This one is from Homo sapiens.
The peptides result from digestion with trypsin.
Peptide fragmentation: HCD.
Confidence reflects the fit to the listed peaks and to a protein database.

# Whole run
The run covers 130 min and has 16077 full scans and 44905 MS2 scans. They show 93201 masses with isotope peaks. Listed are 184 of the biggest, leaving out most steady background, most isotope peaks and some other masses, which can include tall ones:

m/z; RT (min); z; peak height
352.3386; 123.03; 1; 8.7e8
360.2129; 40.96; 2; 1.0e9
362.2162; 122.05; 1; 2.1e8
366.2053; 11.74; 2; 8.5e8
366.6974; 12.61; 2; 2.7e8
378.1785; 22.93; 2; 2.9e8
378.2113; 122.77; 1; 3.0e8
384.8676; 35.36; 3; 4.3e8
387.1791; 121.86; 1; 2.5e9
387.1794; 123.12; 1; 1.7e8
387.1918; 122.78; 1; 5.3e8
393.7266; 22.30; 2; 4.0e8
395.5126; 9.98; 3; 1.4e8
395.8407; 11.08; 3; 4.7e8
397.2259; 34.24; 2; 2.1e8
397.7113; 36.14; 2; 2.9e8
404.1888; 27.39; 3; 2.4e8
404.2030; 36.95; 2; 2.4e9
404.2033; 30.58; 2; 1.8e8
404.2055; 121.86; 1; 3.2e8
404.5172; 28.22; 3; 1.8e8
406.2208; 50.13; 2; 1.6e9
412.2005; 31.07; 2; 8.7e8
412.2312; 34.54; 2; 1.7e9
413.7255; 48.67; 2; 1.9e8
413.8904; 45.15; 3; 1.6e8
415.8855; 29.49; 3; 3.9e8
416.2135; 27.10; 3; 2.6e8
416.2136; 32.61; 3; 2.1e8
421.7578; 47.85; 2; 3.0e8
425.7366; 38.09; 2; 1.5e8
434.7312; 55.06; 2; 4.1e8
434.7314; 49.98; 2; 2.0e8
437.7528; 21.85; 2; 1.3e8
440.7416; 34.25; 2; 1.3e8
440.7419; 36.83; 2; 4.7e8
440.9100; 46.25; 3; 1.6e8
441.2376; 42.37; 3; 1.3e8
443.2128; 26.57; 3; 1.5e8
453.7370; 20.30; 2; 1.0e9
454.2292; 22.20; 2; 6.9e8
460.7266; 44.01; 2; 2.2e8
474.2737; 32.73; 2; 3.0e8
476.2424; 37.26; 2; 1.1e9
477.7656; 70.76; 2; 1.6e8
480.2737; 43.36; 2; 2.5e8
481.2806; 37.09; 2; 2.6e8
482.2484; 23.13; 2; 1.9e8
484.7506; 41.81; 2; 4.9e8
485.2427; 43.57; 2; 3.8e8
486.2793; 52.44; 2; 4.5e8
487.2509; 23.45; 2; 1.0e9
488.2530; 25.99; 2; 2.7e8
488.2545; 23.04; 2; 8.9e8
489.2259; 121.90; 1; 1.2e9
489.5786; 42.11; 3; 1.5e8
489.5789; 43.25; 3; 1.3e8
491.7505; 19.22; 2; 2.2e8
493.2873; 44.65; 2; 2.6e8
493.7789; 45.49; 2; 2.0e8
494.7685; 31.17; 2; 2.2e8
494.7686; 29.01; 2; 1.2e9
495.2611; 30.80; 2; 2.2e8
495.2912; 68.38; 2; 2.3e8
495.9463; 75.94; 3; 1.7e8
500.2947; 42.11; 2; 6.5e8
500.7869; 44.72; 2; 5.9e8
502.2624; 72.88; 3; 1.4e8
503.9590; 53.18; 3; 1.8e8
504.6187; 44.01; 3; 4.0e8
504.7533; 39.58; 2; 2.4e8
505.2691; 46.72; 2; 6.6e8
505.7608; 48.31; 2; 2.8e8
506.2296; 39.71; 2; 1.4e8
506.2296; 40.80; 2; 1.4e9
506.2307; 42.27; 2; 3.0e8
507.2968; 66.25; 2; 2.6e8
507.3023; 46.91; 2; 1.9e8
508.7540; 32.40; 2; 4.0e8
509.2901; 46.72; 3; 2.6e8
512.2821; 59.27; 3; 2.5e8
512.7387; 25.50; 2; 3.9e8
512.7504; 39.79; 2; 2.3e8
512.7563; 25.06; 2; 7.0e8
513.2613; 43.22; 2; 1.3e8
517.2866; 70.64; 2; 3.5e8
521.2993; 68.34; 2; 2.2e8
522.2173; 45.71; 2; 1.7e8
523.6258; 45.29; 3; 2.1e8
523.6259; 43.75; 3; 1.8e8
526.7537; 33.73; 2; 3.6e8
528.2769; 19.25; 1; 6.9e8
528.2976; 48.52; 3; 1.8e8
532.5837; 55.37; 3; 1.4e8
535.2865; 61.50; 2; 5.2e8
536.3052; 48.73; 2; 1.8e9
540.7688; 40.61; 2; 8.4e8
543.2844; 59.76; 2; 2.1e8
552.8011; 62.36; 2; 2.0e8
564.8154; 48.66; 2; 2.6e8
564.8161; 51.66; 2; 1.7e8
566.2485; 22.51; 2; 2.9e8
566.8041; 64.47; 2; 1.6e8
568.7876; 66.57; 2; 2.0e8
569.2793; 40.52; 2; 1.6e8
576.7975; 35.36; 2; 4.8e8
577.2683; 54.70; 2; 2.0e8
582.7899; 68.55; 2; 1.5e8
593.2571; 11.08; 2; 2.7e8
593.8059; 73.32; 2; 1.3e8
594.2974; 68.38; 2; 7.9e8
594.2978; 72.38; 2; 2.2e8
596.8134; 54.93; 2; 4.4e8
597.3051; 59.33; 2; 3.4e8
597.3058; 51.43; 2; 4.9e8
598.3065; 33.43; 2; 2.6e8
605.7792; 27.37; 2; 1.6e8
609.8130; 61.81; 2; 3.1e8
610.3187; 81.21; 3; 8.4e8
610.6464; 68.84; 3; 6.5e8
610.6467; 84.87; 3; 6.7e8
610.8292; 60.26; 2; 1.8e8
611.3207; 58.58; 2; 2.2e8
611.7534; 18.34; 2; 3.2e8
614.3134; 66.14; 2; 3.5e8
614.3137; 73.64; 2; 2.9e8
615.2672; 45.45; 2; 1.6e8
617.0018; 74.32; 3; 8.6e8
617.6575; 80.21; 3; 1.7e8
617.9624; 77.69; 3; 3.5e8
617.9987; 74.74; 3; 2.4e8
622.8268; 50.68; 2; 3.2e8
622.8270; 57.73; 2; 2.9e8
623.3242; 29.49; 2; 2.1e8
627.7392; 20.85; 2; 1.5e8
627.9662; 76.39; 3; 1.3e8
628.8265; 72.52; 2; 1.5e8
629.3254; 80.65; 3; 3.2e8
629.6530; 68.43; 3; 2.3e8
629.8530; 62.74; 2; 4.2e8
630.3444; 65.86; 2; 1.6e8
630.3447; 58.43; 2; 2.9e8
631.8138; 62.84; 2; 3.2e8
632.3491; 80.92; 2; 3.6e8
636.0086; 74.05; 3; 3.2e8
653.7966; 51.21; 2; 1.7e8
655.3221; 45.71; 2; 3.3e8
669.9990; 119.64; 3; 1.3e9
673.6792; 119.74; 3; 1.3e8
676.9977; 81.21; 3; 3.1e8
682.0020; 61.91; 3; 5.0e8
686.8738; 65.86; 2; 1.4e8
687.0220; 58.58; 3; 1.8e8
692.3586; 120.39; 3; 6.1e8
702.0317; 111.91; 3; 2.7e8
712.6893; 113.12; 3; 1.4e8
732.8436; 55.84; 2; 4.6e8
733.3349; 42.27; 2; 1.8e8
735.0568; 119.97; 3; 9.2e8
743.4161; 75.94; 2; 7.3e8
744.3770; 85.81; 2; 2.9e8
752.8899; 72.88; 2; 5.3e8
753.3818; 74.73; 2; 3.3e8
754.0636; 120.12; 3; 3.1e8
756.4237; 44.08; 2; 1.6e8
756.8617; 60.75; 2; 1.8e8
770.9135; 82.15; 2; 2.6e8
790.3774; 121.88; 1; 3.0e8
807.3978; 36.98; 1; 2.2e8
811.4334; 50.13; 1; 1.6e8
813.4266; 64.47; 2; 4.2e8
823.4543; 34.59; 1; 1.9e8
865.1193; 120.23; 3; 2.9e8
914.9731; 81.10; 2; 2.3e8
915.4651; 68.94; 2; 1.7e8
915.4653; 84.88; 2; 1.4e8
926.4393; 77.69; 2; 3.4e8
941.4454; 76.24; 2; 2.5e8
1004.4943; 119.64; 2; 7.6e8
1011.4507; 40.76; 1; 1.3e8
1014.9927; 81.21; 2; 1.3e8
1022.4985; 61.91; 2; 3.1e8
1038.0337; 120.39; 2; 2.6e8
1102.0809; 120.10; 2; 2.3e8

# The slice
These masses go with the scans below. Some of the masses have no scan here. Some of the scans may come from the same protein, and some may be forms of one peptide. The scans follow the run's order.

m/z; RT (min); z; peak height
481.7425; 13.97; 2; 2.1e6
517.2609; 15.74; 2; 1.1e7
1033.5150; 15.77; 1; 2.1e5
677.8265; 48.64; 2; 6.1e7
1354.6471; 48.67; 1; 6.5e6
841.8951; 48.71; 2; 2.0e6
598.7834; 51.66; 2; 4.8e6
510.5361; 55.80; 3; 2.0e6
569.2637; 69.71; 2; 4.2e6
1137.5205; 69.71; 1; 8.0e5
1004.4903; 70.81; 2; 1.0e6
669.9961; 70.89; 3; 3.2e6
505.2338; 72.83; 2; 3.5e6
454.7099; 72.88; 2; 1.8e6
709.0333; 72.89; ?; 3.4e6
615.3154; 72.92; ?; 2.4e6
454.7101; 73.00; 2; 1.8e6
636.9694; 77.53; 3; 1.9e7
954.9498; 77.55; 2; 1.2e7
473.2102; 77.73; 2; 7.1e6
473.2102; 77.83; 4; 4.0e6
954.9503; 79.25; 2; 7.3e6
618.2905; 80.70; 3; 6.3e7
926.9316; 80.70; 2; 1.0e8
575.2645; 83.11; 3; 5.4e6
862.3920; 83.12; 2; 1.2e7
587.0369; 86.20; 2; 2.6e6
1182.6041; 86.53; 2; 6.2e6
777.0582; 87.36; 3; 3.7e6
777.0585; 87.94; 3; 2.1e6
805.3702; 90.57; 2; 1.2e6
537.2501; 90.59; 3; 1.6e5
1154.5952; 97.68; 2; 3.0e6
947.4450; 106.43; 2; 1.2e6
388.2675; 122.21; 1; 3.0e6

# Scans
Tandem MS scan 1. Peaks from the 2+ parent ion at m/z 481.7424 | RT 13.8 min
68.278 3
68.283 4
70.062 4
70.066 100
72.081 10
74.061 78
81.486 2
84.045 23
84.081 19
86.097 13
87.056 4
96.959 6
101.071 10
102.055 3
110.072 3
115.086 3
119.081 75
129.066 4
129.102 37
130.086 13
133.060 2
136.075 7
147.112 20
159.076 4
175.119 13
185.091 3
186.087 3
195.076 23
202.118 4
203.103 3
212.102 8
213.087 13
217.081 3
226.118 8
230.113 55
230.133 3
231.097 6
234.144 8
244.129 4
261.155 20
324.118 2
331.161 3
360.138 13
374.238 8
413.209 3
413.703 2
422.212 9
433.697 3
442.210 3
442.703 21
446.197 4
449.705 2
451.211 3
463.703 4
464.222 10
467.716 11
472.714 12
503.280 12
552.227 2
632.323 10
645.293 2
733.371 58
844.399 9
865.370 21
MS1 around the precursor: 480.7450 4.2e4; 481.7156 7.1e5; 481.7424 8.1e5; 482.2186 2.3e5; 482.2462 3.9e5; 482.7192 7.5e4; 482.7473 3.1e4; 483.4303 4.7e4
Rank 1: TQTEELNK (very high, 99%)
From: Keratin, type I cuticular Ha3-II (KRT33B, Q14525) (or a close relative)
Explained peaks: 74.061 a1 | 733.371 y6 | 230.113 b2 | 129.102 y1-H2O | 84.045 imm(E-H2O) | 147.112 y1 | 261.155 y2 | 84.081 imm(K-NH3) | 213.087 b2-NH3 | 86.097 imm(L/I) | 130.086 y1-NH3 | 360.138 internal TEE | 503.280 y4 | 101.071 imm(Q) | 632.323 y5 | 422.212 y7-H2O^2 | 844.399 y7-NH3 | 212.102 b2-H2O | 374.238 y3 | 202.118 a2 | 87.056 imm(N) | 244.129 y2-NH3 | 102.055 imm(E) | 331.161 b3

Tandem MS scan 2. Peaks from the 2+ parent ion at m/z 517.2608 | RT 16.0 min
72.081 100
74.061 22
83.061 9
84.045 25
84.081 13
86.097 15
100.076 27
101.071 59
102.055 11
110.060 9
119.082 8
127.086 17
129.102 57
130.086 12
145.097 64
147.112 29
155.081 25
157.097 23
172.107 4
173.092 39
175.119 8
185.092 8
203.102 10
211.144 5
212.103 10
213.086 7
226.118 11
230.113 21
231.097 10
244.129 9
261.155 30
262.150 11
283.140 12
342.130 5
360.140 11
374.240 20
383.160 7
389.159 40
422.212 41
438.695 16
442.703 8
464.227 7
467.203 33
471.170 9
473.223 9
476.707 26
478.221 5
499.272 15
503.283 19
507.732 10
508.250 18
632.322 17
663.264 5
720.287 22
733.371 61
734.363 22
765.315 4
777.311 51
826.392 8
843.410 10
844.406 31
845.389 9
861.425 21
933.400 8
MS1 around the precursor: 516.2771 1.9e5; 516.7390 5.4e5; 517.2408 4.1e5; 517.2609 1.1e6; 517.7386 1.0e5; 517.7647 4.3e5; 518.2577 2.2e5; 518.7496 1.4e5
Relative to scan 1, this peptide measures about 71.04 Da heavier. The peaks in common include scan 1's y1, y2, y3, y4, y5 and y6.
Rank 1: ATQTEELNK (very high, 99%)
From: Keratin, type I cuticular Ha3-II (KRT33B, Q14525) (or a close relative)
Explained peaks: 145.097 a2 | 733.371 y6 | 101.071 imm(Q) | 129.102 y1-H2O | 422.212 y7-H2O^2 | 173.092 b2 | 844.406 y7-NH3 | 261.155 y2 | 147.112 y1 | 155.081 b2-H2O | 84.045 imm(E-H2O) | 74.061 imm(T) | 861.425 y7 | 374.240 y3 | 503.283 y4 | 508.250 parent-H2O^2 | 632.322 y5 | 86.097 imm(L/I) | 84.081 imm(K-NH3) | 283.140 b3-H2O | 130.086 y1-NH3 | 102.055 imm(E) | 360.140 internal TEE | 843.410 y7-H2O | 473.223 y8-NH3^2 | 244.129 y2-NH3 | 342.130 internal TEE-H2O

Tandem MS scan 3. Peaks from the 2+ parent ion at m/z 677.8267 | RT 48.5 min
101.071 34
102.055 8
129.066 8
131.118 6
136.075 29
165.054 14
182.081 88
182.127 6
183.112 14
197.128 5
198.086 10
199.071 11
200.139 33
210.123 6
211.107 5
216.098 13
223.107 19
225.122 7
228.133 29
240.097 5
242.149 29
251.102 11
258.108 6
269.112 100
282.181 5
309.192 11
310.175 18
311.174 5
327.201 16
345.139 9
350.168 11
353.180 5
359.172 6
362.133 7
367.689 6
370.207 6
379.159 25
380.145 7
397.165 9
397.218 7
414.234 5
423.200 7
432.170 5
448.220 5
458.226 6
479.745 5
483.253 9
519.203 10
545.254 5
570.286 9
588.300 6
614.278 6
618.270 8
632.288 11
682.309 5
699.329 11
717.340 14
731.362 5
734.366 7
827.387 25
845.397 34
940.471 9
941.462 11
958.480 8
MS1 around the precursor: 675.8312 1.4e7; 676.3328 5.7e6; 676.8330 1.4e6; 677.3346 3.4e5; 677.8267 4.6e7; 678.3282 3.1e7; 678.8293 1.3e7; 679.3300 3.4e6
Rank 1: QVVSSSEQLQSY (very high, 99%)
From: Keratin, type I cuticular Ha3-II (KRT33B, Q14525) (or a close relative)
Explained peaks: 269.112 y2 | 182.081 y1 | 845.397 b8 | 101.071 a1 | 200.139 a2 | 228.133 b2 | 136.075 imm(Y) | 242.149 internal QL | 827.387 b8-H2O | 379.159 y3-H2O | 310.175 b3-NH3 | 327.201 b3 | 717.340 b7 | 216.098 internal QS | 251.102 y2-H2O | 699.329 b7-H2O | 941.462 b9-NH3 | 309.192 b3-H2O | 198.086 internal QS-H2O | 940.471 b9-H2O | 483.253 b5-H2O | 570.286 b6-H2O | 345.139 internal SEQ | 958.480 b9 | 102.055 imm(E) | 380.145 y3-NH3 | 210.123 b2-H2O | 258.108 internal EQ | 370.207 internal QLQ | 588.300 b6 | 458.226 internal SEQL | 432.170 internal SSEQ | 211.107 b2-NH3 | 414.234 b4 | 240.097 internal EQ-H2O

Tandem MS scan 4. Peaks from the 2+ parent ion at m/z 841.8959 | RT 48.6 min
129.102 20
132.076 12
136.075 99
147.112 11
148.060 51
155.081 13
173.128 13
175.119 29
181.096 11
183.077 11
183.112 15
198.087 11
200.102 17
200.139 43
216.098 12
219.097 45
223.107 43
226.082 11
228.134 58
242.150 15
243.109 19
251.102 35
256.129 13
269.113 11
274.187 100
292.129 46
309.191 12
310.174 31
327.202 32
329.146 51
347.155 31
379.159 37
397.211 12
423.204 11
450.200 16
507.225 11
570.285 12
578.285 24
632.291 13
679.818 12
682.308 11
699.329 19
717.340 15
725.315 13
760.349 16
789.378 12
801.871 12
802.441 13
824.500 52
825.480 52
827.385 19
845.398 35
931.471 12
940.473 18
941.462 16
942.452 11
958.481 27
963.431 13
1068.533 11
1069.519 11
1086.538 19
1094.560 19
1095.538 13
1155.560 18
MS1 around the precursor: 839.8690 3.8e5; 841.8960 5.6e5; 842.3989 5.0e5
Relative to scan 3, this peptide measures about 328.14 Da heavier. Recurring here: scan 3's b2, b3, b7, b8 and b9.
Rank 1: QVVSSSEQLQSYQAE (very high, 99%)
From: Keratin, type I cuticular Ha3-II (KRT33B, Q14525) (or a close relative)
Explained peaks: 136.075 imm(Y) | 228.134 b2 | 148.060 y1 | 329.146 y3-H2O | 292.129 internal YQ | 219.097 y2 | 200.139 a2 | 223.107 internal SY-CO | 379.159 internal QSY | 845.398 b8 | 251.102 internal SY | 327.202 b3 | 347.155 y3 | 310.174 b3-NH3 | 958.481 b9 | 1086.538 b10 | 827.385 b8-H2O | 699.329 b7-H2O | 940.473 b9-H2O | 1155.560 b11-H2O | 200.102 internal QA | 450.200 internal SYQA | 941.462 b9-NH3 | 242.150 internal QL | 717.340 b7 | 725.315 y6 | 309.191 b3-H2O | 397.211 b4-NH3 | 216.098 internal QS | 570.285 b6-H2O | 1069.519 b10-NH3 | 1068.533 b10-H2O | 198.087 internal QS-H2O

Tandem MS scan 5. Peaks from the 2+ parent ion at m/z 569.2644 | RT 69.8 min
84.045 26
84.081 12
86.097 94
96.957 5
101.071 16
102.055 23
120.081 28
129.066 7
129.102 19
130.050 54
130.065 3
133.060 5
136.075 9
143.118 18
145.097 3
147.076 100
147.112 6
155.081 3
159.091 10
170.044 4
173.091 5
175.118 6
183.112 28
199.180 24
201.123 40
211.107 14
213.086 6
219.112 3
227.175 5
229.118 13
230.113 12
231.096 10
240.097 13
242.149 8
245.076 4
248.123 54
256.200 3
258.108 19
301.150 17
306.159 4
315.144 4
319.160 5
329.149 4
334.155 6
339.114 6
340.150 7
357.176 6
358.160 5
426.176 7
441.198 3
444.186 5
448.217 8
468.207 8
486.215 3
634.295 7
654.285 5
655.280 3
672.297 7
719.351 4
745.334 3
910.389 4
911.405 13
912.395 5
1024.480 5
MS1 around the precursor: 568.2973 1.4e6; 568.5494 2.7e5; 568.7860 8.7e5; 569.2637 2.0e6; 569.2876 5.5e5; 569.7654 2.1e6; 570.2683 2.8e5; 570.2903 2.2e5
Rank 1: EVEQWFATQ (very high, 99%)
From: Keratin, type I cuticular Ha3-II (KRT33B, Q14525) (or a close relative)
Explained peaks: 147.076 y1 | 130.050 y1-NH3 | 248.123 y2 | 201.123 a2 | 120.081 imm(F) | 84.045 imm(E-H2O) | 102.055 a1 | 258.108 internal EQ | 301.150 y3-H2O | 101.071 imm(Q) | 211.107 b2-H2O | 229.118 b2 | 240.097 internal EQ-H2O | 230.113 y2-H2O | 231.096 y2-NH3 | 159.091 imm(W) | 448.217 y4-H2O | 468.207 b4-H2O | 634.295 y5-H2O | 340.150 b3-H2O | 129.066 y1-H2O | 672.297 b5 | 426.176 internal EQW-H2O | 357.176 internal VEQ | 334.155 internal WF | 444.186 internal EQW | 319.160 y3 | 358.160 b3 | 173.091 internal AT | 654.285 b5-H2O | 306.159 internal WF-CO | 315.144 internal QW | 145.097 internal AT-CO | 219.112 internal FA | 155.081 internal AT-H2O | 486.215 b4

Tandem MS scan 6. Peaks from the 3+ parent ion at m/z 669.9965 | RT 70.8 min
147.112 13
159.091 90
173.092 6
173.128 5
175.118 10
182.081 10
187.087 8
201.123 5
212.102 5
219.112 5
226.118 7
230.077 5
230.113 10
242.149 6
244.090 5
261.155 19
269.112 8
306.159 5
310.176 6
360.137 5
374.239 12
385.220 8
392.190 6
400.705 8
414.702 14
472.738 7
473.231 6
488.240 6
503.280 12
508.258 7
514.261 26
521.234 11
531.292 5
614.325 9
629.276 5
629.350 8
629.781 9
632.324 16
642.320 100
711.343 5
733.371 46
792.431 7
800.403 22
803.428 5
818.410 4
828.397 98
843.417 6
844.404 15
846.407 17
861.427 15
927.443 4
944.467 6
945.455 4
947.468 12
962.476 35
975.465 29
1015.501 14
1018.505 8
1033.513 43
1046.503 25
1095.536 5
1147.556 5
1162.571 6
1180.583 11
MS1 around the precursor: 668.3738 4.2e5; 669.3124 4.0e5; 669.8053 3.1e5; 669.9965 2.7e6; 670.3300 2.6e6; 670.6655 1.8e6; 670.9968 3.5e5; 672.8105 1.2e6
Against scan 2, the neutral mass is about 974.46 Da heavier. The peaks in common include that scan's y1, y2, y3, y4, y5, y6 and y7. Moved by the same mass: that scan's b2 to 1147.556 (b9 here).
Rank 1: REVEQWFATQTEELNK (very high, 99%)
From: Keratin, type I cuticular Ha3-II (KRT33B, Q14525) (or a close relative)
Explained peaks: 642.320 b5 | 828.397 b6 | 159.091 imm(W) | 733.371 y6 | 1033.513 y9 | 962.476 y8 | 975.465 b7 | 514.261 b4 | 1046.503 b8 | 800.403 a6 | 261.155 y2 | 632.324 y5 | 861.427 y7 | 844.404 y7-NH3 | 1015.501 y9-H2O | 414.702 b6^2 | 147.112 y1 | 947.468 a7 | 503.280 y4 | 374.239 y3 | 1180.583 y10 | 230.113 internal TQ | 614.325 a5 | 1018.505 a8 | 385.220 b3 | 472.738 y8-H2O^2 | 508.258 y9-H2O^2 | 473.231 y8-NH3^2 | 488.240 b7^2 | 173.092 internal AT | 1162.571 y10-H2O | 944.467 y8-H2O | 843.417 y7-H2O | 1147.556 b9 | 219.112 internal FA | 212.102 internal TQ-H2O | 360.137 internal TEE | 945.455 y8-NH3

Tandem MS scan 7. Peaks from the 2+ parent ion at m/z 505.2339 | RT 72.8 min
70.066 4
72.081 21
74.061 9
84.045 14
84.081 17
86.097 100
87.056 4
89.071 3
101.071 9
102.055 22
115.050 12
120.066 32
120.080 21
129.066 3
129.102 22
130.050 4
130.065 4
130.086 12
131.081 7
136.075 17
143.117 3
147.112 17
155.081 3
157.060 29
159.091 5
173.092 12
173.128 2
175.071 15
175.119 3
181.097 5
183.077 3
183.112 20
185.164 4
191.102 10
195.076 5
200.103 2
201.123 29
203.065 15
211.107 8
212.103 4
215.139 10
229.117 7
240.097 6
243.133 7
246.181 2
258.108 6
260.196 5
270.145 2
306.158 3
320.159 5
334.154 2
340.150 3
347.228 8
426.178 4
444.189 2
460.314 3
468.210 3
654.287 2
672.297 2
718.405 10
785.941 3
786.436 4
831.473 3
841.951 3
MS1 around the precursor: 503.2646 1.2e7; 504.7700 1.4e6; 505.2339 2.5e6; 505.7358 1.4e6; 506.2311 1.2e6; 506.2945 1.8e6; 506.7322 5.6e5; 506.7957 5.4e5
Relative to scan 5, this peptide measures about 128.06 Da lighter. The peaks in common include scan 5's b2 and b5. Moved by the same mass: that scan's y2 to 120.066 (y1 here), y3 to 191.102 (y2 here).
Rank 1: EVEQWFAT (very high, 98%)
From: Keratin, type I cuticular Ha3-II (KRT33B, Q14525) (or a close relative)
Explained peaks: 120.066 y1 | 201.123 a2 | 102.055 a1 | 72.081 imm(V) | 120.080 imm(F) | 84.045 imm(E-H2O) | 173.092 y2-H2O | 191.102 y2 | 74.061 imm(T) | 101.071 imm(Q) | 211.107 b2-H2O | 229.117 b2 | 159.091 imm(W) | 320.159 y3-H2O | 426.178 internal EQW-H2O | 340.150 b3-H2O | 468.210 b4-H2O | 654.287 b5-H2O | 444.189 internal EQW | 672.297 b5

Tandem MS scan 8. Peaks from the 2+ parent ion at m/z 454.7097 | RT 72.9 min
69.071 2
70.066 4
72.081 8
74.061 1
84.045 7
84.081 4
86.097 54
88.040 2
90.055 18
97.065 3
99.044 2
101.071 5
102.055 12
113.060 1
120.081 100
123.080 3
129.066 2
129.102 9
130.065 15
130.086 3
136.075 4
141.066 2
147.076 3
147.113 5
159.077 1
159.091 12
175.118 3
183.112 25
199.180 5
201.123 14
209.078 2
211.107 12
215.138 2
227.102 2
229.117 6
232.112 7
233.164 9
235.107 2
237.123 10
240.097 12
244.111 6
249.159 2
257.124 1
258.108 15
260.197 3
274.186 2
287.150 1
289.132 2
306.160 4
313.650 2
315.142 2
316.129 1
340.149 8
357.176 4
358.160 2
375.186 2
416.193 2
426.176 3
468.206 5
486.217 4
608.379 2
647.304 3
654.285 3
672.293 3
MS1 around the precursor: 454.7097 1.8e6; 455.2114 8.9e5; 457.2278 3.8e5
Relative to scan 7, the neutral mass is about 101.05 Da lighter. Recurring here: scan 7's b2 and b5. Moved by the same mass: that scan's y2 to 90.055 (y1 here).
Rank 1: EVEQWFA (high, 95%)
From: Keratin, type I cuticular Ha3-II (KRT33B, Q14525) (or a close relative)
Explained peaks: 120.081 imm(F) | 90.055 y1 | 258.108 internal EQ | 201.123 a2 | 102.055 a1 | 211.107 b2-H2O | 240.097 internal EQ-H2O | 159.091 imm(W) | 237.123 y2 | 72.081 imm(V) | 340.149 b3-H2O | 84.045 imm(E-H2O) | 229.117 b2 | 101.071 imm(Q) | 468.206 b4-H2O | 486.217 b4 | 357.176 internal VEQ | 654.285 b5-H2O | 672.293 b5 | 315.142 internal QW | 358.160 b3 | 287.150 internal QW-CO

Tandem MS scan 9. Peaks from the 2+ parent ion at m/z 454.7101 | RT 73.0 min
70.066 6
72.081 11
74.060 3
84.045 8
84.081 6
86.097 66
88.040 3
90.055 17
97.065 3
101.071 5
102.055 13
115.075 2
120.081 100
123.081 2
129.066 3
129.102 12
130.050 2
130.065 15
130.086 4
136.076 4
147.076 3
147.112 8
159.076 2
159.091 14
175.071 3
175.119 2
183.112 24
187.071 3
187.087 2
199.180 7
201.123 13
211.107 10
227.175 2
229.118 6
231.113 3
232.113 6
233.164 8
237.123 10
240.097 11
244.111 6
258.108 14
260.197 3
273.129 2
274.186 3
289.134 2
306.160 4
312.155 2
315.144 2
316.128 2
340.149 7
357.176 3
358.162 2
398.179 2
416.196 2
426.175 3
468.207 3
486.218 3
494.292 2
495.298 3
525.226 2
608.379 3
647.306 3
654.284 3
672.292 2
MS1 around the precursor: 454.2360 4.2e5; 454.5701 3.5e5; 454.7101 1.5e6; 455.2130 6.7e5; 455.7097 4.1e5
The same precursor as scan 8 and at about the same time. Recurring here: that scan's b2, b3, b4, b5, y1 and y2.
Rank 1: EVEQWFA (high, 95%)
From: Keratin, type I cuticular Ha3-II (KRT33B, Q14525) (or a close relative)
Explained peaks: 120.081 imm(F) | 90.055 y1 | 258.108 internal EQ | 159.091 imm(W) | 102.055 a1 | 201.123 a2 | 240.097 internal EQ-H2O | 72.081 imm(V) | 211.107 b2-H2O | 237.123 y2 | 84.045 imm(E-H2O) | 340.149 b3-H2O | 229.118 b2 | 101.071 imm(Q) | 468.207 b4-H2O | 486.218 b4 | 357.176 internal VEQ | 654.284 b5-H2O | 358.162 b3 | 315.144 internal QW | 672.292 b5

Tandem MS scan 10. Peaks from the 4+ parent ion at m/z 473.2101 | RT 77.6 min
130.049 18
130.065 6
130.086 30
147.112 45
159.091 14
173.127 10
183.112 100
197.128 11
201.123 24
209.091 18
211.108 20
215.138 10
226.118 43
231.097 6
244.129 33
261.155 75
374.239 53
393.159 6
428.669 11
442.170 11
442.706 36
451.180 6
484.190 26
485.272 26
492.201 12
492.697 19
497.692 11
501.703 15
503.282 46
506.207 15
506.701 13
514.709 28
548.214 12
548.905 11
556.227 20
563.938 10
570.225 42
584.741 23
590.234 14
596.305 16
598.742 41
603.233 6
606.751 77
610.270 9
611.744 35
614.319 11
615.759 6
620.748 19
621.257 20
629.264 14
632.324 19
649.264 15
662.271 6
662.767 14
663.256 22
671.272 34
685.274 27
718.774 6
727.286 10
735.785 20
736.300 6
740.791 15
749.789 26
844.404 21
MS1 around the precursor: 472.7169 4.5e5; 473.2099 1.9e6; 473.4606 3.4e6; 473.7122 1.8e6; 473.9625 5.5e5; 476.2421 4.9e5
Rank 1: EVEQWFATQTEELNK plus a calcium ion in place of two protons (+37.947 Da), site not determined (low, 40%)
From: Keratin, type I cuticular Ha3-II (KRT33B, Q14525) (or a close relative), if the peptide is right
Explained peaks: 261.155 y2 | 374.239 y3 | 503.282 y4 | 147.112 y1 | 244.129 y2-NH3 | 130.086 y1-NH3 | 485.272 y4-H2O | 201.123 a2 | 211.108 b2-H2O | 159.091 imm(W) | 492.201 y8-NH3^2

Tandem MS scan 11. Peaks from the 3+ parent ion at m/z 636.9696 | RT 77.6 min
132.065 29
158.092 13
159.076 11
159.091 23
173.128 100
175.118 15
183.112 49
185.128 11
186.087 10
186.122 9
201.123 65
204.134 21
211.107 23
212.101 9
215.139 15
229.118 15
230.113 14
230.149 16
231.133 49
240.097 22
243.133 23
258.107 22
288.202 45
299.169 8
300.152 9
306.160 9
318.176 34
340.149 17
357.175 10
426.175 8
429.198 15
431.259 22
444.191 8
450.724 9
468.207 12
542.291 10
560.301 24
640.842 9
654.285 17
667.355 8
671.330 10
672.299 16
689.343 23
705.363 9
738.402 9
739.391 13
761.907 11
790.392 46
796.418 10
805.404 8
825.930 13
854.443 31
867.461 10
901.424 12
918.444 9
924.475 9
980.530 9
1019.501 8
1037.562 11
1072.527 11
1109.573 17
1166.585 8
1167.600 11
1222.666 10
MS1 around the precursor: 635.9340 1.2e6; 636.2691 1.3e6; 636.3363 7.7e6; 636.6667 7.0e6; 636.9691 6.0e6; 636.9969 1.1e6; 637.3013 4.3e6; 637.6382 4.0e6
Rank 1: unidentified

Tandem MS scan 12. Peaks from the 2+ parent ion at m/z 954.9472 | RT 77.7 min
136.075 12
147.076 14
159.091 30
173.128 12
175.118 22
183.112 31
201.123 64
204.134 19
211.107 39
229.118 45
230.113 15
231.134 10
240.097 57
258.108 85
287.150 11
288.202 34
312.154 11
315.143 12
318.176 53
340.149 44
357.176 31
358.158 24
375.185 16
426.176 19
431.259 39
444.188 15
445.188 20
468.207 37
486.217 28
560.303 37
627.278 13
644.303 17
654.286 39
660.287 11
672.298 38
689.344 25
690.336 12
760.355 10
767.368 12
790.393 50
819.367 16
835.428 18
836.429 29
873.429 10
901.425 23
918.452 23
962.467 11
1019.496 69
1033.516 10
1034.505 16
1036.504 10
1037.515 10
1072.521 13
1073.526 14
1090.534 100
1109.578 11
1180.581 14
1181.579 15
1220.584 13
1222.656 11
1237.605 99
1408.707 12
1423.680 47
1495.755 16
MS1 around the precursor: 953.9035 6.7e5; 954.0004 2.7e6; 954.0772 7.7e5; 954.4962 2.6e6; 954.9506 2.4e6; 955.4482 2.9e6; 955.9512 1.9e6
Rank 1: not identified

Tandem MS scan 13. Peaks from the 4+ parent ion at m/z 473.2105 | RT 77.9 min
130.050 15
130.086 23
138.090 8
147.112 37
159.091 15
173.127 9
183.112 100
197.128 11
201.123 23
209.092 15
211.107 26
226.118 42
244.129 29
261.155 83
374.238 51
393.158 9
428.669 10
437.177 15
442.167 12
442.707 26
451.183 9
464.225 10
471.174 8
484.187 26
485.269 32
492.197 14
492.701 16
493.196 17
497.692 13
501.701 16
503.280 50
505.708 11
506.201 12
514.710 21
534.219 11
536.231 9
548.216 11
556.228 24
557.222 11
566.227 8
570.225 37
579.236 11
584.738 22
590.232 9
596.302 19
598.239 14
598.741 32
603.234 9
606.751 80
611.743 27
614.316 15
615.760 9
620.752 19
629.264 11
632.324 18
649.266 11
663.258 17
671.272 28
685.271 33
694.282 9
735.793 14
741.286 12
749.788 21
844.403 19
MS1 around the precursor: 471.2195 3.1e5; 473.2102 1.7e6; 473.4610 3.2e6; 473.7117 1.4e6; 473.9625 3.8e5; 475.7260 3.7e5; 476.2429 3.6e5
Rank 1: EVEQWFATQTEELNK with a calcium ion in place of two protons (+37.947 Da) (unlocalised) (low, 40%)
From: Keratin, type I cuticular Ha3-II (KRT33B, Q14525) (or a close relative), if the peptide is right
Explained peaks: 261.155 y2 | 374.238 y3 | 503.280 y4 | 147.112 y1 | 485.269 y4-H2O | 244.129 y2-NH3 | 211.107 b2-H2O | 201.123 a2 | 130.086 y1-NH3 | 492.701 y8-NH3^2 M+1 | 159.091 imm(W) | 492.197 y8-NH3^2 | 536.231 y9^2

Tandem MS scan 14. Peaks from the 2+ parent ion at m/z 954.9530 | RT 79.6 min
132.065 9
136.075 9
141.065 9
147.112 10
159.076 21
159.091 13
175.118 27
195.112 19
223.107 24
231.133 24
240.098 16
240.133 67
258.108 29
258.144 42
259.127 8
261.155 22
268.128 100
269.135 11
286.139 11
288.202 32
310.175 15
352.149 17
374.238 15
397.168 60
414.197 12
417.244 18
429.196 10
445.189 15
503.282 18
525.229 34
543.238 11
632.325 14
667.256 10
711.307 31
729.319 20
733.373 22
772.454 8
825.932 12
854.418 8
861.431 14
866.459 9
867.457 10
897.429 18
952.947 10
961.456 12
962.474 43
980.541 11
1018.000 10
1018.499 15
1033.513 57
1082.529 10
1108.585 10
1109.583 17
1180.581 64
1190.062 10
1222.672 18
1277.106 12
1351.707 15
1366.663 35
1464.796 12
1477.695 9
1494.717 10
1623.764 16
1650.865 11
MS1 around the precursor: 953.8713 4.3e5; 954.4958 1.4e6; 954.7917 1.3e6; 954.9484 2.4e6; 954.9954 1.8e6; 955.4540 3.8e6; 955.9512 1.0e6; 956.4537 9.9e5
Against scan 6, this peptide measures about 99.08 Da lighter. Shared peaks include scan 6's y3, y4, y5, y6, y7, y8, y9 and y10. Moved by the same mass: that scan's b3 to 286.139 (b2 here), b5 to 543.238 (b4 here), b6 to 729.319 (b5 here).
Rank 1: E[Carbamidomethyl]VEQWFATQTEELNK (low, 60%)
From: Keratin, type I cuticular Ha3-II (KRT33B, Q14525) (or a close relative), if the peptide is right
Explained peaks: 268.128 b2-H2O | 1180.581 y10 | 397.168 b3-H2O | 1033.513 y9 | 962.474 y8 | 258.144 a2 | 1366.663 y11 | 525.229 b4-H2O | 711.307 b5-H2O | 258.108 internal EQ | 261.155 y2 | 733.373 y6 | 159.076 a1 | 729.319 b5 | 503.282 y4 | 1623.764 y13 | 240.098 internal EQ-H2O | 374.238 y3 | 861.431 y7 | 632.325 y5 | 159.091 imm(W) | 286.139 b2 | 543.238 b4 | 1494.717 y12 | 147.112 y1 | 1477.695 y12-NH3

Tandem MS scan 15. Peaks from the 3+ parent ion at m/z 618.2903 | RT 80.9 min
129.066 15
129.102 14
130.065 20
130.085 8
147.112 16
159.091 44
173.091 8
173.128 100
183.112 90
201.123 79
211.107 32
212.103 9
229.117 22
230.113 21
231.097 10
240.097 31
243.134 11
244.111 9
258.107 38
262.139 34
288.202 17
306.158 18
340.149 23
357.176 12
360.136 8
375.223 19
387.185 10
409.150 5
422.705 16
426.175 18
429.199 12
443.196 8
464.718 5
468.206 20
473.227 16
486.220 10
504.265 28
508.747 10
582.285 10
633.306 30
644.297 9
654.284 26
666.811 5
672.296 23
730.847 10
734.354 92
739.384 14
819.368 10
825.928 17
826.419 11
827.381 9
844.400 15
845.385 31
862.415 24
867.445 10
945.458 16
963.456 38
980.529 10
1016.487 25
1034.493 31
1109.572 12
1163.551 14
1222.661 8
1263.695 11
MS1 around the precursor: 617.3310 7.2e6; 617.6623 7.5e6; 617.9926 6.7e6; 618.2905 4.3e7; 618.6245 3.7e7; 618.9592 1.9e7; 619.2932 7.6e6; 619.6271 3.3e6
Against scan 5, the neutral mass is about 715.33 Da heavier. Shared peaks include scan 5's b2, b4 and b5. Shifted by that mass: scan 5's y1 to 862.415 (y7 here), y2 to 963.456 (y8 here), y3 to 1034.493 (y9 here).
Rank 1: EVEQWFATQTEELN[Deamidated]K (very high, 99%)
From: Keratin, type I cuticular Ha3-II (KRT33B, Q14525) (or a close relative)
Explained peaks: 734.354 y6 | 201.123 a2 | 159.091 imm(W) | 963.456 y8 | 258.107 internal EQ | 262.139 y2 | 211.107 b2-H2O | 240.097 internal EQ-H2O | 845.385 y7-NH3 | 1034.493 y9 | 633.306 y5 | 504.265 y4 | 654.284 b5-H2O | 1016.487 y9-H2O | 862.415 y7 | 672.296 b5 | 340.149 b3-H2O | 229.117 b2 | 230.113 internal TQ | 468.206 b4-H2O | 375.223 y3 | 422.705 y7-H2O^2 | 147.112 y1 | 473.227 y8-H2O^2 | 945.458 y8-H2O | 844.400 y7-H2O | 129.102 y1-H2O | 1163.551 y10-H2O | 357.176 internal VEQ | 243.134 internal EL | 231.097 internal TE | 508.747 y9-H2O^2 | 582.285 y10-H2O^2 | 486.220 b4 | 819.368 b6 | 212.103 internal TQ-H2O | 644.297 a5 | 130.085 y1-NH3 | 173.091 internal AT | 360.136 internal TEE

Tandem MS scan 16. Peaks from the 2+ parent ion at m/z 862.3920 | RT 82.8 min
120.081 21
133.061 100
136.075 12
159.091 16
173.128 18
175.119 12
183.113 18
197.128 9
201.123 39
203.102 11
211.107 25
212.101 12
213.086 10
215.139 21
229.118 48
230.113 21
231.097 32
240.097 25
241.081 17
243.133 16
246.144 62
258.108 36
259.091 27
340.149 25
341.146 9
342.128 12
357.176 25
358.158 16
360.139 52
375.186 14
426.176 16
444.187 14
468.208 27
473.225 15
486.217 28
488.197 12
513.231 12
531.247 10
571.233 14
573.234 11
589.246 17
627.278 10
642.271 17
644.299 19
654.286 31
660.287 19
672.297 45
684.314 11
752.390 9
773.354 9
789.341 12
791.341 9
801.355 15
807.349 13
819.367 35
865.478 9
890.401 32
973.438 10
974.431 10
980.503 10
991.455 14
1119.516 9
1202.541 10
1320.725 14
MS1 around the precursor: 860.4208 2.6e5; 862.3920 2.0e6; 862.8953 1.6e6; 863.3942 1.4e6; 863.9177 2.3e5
Compared with scan 5, the neutral mass is about 586.26 Da heavier. Shared peaks include that scan's b2, b3, b4 and b5.
Rank 1: EVEQWFATQTEELN (very high, 99%)
From: Keratin, type I cuticular Ha3-II (KRT33B, Q14525) (or a close relative)
Explained peaks: 133.061 y1 | 246.144 y2 | 360.139 internal TEE | 229.118 b2 | 672.297 b5 | 201.123 a2 | 258.108 internal EQ | 819.367 b6 | 231.097 internal TE | 890.401 b7 | 654.286 b5-H2O | 486.217 b4 | 259.091 internal EE | 468.208 b4-H2O | 240.097 internal EQ-H2O | 340.149 b3-H2O | 211.107 b2-H2O | 357.176 y3-H2O | 120.081 imm(F) | 230.113 internal TQ | 215.139 internal EL-CO | 644.299 a5 | 241.081 internal EE-H2O | 243.133 internal EL | 159.091 imm(W) | 426.176 internal EQW-H2O | 358.158 b3 | 801.355 b6-H2O | 473.225 internal TEEL | 375.186 y3 | 991.455 b8 | 444.187 internal EQW | 342.128 internal TEE-H2O | 212.101 internal TQ-H2O | 488.197 internal QTEE | 203.102 internal TE-CO | 213.086 internal TE-H2O | 974.431 b8-NH3 | 1202.541 b10-H2O | 973.438 b8-H2O | 1119.516 b9

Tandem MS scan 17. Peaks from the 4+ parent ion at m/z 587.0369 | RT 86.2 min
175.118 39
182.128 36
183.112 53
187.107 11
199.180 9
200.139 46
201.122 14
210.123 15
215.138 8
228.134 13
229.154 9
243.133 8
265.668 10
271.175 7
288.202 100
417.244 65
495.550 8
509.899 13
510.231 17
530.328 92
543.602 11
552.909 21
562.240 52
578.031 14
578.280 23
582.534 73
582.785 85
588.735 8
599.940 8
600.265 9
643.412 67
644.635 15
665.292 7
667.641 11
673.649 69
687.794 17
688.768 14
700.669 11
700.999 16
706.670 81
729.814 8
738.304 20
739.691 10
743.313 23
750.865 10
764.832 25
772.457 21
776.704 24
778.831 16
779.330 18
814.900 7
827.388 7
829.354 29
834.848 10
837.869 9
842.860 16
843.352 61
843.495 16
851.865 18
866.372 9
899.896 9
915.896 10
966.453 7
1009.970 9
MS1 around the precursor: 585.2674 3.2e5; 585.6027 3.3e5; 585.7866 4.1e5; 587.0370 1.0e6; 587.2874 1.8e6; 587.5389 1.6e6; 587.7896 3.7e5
Rank 1: no confident match

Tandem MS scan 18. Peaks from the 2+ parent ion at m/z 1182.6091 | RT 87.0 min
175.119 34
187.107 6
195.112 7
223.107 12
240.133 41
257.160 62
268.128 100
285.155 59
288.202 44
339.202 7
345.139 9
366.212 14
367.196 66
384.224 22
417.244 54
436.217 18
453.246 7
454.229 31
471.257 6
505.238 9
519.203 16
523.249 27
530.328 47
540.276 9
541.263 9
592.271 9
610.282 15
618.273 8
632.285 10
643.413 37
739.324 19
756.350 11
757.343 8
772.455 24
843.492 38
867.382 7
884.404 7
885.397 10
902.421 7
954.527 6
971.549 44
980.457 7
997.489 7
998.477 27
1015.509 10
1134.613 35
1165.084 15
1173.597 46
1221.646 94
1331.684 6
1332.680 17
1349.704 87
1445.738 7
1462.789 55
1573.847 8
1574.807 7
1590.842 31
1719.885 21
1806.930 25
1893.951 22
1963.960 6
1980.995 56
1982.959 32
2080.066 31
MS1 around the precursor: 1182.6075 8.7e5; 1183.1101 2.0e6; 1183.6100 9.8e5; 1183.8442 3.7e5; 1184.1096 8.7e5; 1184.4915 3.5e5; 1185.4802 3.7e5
Rank 1: no peptide assigned

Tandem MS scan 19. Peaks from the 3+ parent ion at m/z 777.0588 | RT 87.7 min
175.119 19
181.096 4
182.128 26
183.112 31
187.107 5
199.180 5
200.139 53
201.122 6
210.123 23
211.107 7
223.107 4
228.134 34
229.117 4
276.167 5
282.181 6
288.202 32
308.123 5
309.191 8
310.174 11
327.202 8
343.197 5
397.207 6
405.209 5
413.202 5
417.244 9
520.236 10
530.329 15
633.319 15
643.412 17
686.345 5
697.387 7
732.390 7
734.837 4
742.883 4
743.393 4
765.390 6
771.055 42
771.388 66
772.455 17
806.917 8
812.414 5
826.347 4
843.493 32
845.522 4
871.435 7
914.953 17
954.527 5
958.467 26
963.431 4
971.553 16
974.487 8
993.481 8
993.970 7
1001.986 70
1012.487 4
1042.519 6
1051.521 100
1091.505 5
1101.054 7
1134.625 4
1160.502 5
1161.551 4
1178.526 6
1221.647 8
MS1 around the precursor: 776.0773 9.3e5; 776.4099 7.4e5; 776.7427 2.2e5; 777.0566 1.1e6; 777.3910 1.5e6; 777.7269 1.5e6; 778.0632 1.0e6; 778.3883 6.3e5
Rank 1: no peptide assigned

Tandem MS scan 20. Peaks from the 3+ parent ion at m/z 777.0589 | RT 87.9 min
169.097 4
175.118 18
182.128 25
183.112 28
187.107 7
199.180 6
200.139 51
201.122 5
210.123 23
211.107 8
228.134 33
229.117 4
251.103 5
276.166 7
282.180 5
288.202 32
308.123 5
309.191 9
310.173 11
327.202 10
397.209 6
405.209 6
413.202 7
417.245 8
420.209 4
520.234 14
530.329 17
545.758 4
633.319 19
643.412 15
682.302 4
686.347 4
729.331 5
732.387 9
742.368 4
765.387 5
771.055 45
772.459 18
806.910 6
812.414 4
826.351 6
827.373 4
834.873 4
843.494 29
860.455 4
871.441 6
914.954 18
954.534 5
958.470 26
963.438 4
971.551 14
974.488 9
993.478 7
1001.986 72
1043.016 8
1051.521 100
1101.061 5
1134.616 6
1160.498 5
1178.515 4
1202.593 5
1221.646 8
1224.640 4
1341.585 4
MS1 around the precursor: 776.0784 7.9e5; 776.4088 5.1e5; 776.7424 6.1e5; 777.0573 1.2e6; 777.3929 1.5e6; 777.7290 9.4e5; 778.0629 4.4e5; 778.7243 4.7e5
Rank 1: unassigned

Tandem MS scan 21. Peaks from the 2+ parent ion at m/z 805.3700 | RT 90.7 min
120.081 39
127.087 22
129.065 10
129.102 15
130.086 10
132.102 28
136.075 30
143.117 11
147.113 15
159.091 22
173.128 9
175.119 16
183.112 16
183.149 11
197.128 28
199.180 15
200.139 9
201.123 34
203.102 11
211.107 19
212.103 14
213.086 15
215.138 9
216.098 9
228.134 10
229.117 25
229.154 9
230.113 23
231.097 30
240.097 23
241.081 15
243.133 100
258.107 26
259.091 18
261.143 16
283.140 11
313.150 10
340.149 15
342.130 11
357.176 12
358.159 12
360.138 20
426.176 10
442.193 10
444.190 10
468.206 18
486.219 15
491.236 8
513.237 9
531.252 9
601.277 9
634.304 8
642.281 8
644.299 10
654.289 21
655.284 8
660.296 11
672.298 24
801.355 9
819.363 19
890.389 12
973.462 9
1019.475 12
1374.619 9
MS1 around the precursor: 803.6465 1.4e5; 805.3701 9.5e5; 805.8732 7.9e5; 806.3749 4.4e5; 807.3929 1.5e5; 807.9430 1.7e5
Against scan 16, this peptide measures about 114.04 Da lighter. Shared peaks include scan 16's b2, b3, b4, b5, b6 and b7. Shifted by that mass: that scan's y2 to 132.102 (y1 here), y3 to 261.143 (y2 here).
Rank 1: EVEQWFATQTEEL (very high, 99%)
From: Keratin, type I cuticular Ha3-II (KRT33B, Q14525) (or a close relative)
Explained peaks: 243.133 y2-H2O | 120.081 imm(F) | 201.123 a2 | 231.097 internal TE | 132.102 y1 | 258.107 internal EQ | 229.117 b2 | 672.298 b5 | 230.113 internal TQ | 240.097 internal EQ-H2O | 159.091 imm(W) | 654.289 b5-H2O | 360.138 internal TEE | 211.107 b2-H2O | 819.363 b6 | 259.091 internal EE | 468.206 b4-H2O | 261.143 y2 | 340.149 b3-H2O | 241.081 internal EE-H2O | 213.086 internal TE-H2O | 486.219 b4 | 212.103 internal TQ-H2O | 358.159 b3 | 890.389 b7 | 357.176 internal VEQ | 342.130 internal TEE-H2O | 203.102 internal TE-CO | 644.299 a5 | 801.355 b6-H2O | 601.277 y5-H2O | 491.236 y4

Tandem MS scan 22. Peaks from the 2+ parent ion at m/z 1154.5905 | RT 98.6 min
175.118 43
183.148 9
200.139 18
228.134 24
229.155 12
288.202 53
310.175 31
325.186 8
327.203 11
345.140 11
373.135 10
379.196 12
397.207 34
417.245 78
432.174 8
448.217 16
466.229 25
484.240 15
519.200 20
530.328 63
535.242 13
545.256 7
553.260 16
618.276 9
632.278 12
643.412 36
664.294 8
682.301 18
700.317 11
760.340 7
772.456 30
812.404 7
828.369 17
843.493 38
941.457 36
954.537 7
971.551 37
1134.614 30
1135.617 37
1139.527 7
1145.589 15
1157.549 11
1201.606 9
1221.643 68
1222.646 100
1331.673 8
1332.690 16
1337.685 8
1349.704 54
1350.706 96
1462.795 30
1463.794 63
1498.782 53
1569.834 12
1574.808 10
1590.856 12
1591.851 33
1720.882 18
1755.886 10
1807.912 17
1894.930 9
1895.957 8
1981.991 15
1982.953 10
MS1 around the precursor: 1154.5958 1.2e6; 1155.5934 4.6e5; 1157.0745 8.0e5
Rank 1: QVVSSSEQ[Deamidated]LQSYQAEIIELR (high, 90%); alternatively QVVSSSEQLQ[Deamidated]SYQAEIIELR (very low, 5%)
From: Keratin, type I cuticular Ha3-II (KRT33B, Q14525) (or a close relative)
Explained peaks (first sequence): 1222.646 y10 M+1 | 417.245 y3 | 1221.643 y10 | 530.328 y4 | 1349.704 y11 | 288.202 y2 | 175.118 y1 | 843.493 y7 | 1135.617 y9 M+1 | 971.551 y8 | 941.457 b9-H2O | 643.412 y5 | 397.207 b4-NH3 | 1591.851 y13 | 310.175 b3-NH3 | 1134.614 y9 | 1462.795 y12 | 772.456 y6 | 228.134 b2 | 200.139 a2 | 1720.882 y14 | 828.369 b8-H2O | 1807.912 y15 | 1332.690 y11-NH3 | 484.240 b5-NH3 | 1145.589 parent-H2O^2 | 1981.991 y17 | 327.203 b3 | 700.317 b7-NH3 | 1574.808 y13-NH3 | 1894.930 y16 | 954.537 y8-NH3

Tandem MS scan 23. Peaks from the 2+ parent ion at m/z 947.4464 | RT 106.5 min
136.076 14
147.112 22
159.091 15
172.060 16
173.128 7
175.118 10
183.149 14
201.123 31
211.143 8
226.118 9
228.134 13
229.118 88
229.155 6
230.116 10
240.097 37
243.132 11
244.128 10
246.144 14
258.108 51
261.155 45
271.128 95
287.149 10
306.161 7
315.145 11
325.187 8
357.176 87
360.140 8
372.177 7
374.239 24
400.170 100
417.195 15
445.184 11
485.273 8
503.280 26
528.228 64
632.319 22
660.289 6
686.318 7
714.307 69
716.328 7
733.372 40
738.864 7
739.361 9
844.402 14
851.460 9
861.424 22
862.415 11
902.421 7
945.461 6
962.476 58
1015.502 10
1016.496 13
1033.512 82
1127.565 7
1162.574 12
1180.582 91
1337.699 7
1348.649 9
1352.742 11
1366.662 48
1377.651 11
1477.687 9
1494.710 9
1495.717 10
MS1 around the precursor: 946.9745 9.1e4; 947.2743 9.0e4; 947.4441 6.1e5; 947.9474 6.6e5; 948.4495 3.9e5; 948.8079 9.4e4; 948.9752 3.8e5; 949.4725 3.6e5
Against scan 6, this peptide measures about 114.09 Da lighter. Shared peaks include scan 6's y3, y4, y5, y6, y7, y8, y9 and y10. Moved by the same mass: that scan's b3 to 271.128 (b2 here), b4 to 400.170 (b3 here), b5 to 528.228 (b4 here), b6 to 714.307 (b5 here).
Rank 1: [Acetyl]-EVEQWFATQTEELNK (high, 90%)
From: Keratin, type I cuticular Ha3-II (KRT33B, Q14525) (or a close relative)
Explained peaks: 400.170 b3 | 271.128 b2 | 1180.582 y10 | 229.118 internal VE | 357.176 internal VEQ | 1033.512 y9 | 714.307 b5 | 528.228 b4 | 962.476 y8 | 258.108 internal EQ | 1366.662 y11 | 261.155 y2 | 733.372 y6 | 240.097 internal EQ-H2O | 201.123 internal VE-CO | 503.280 y4 | 374.239 y3 | 861.424 y7 | 632.319 y5 | 147.112 y1 | 172.060 b1 | 159.091 imm(W) | 844.402 y7-NH3 | 228.134 internal LN | 1162.574 y10-H2O | 243.132 a2 | 315.145 internal QW | 244.128 y2-NH3 | 1495.717 y12 M+1 | 287.149 internal QW-CO | 1015.502 y9-H2O | 1348.649 y11-H2O | 1477.687 y12-NH3 | 1494.710 y12 | 485.273 y4-H2O | 360.140 internal TEE | 372.177 a3

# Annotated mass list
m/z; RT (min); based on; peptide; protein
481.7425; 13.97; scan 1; TQTEELNK; KRT33B (or a close relative)
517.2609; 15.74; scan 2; ATQTEELNK; KRT33B (or a close relative)
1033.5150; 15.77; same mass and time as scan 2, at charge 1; ATQTEELNK; KRT33B (or a close relative)
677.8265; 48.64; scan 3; QVVSSSEQLQSY; KRT33B (or a close relative)
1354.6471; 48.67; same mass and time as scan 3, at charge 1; QVVSSSEQLQSY; KRT33B (or a close relative)
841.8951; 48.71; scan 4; QVVSSSEQLQSYQAE; KRT33B (or a close relative)
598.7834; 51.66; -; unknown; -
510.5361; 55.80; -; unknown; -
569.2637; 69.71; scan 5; EVEQWFATQ; KRT33B (or a close relative)
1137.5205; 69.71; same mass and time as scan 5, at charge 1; EVEQWFATQ; KRT33B (or a close relative)
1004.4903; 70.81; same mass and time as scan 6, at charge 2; REVEQWFATQTEELNK; KRT33B (or a close relative)
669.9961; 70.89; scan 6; REVEQWFATQTEELNK; KRT33B (or a close relative)
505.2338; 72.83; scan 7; EVEQWFAT; KRT33B (or a close relative)
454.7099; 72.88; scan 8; EVEQWFA; KRT33B (or a close relative)
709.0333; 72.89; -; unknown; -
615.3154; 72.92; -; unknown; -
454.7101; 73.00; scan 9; EVEQWFA; KRT33B (or a close relative)
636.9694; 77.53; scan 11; unknown; -
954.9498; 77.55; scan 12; unknown; -
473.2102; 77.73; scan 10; EVEQWFATQTEELNK with a calcium ion in place of two protons (+37.947 Da); the site is not settled (only a guess); KRT33B (or a close relative), if the peptide is right
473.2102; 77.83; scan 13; EVEQWFATQTEELNK plus a calcium ion in place of two protons (+37.947 Da), site not determined (only a guess); KRT33B (or a close relative), if the peptide is right
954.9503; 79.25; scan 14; E[Carbamidomethyl]VEQWFATQTEELNK (uncertain); KRT33B (or a close relative), if the peptide is right
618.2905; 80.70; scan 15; EVEQWFATQTEELN[Deamidated]K; KRT33B (or a close relative)
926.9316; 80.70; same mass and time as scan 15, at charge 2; EVEQWFATQTEELN[Deamidated]K; KRT33B (or a close relative)
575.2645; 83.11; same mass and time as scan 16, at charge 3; EVEQWFATQTEELN; KRT33B (or a close relative)
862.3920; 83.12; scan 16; EVEQWFATQTEELN; KRT33B (or a close relative)
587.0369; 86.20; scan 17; unknown; -
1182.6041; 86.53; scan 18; unknown; -
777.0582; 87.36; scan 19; unknown; -
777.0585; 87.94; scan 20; unknown; -
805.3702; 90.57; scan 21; EVEQWFATQTEEL; KRT33B (or a close relative)
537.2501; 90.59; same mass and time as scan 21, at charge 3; EVEQWFATQTEEL; KRT33B (or a close relative)
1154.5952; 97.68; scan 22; QVVSSSEQ[Deamidated]LQSYQAEIIELR (site uncertain); KRT33B (or a close relative)
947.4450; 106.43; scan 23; [Acetyl]-EVEQWFATQTEELNK; KRT33B (or a close relative)
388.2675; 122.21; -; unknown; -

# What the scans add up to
- Scans 1, 2, 3, 4, 5, 6, 7, 8, 9, 15, 16, 21, 22 and 23: 12 peptides of Keratin, type I cuticular Ha3-II (KRT33B, Q14525). These scans cover residues 241-276 of its 404 residues. Each could also come from a close relative. Scans 10, 13 and 14 may belong here too.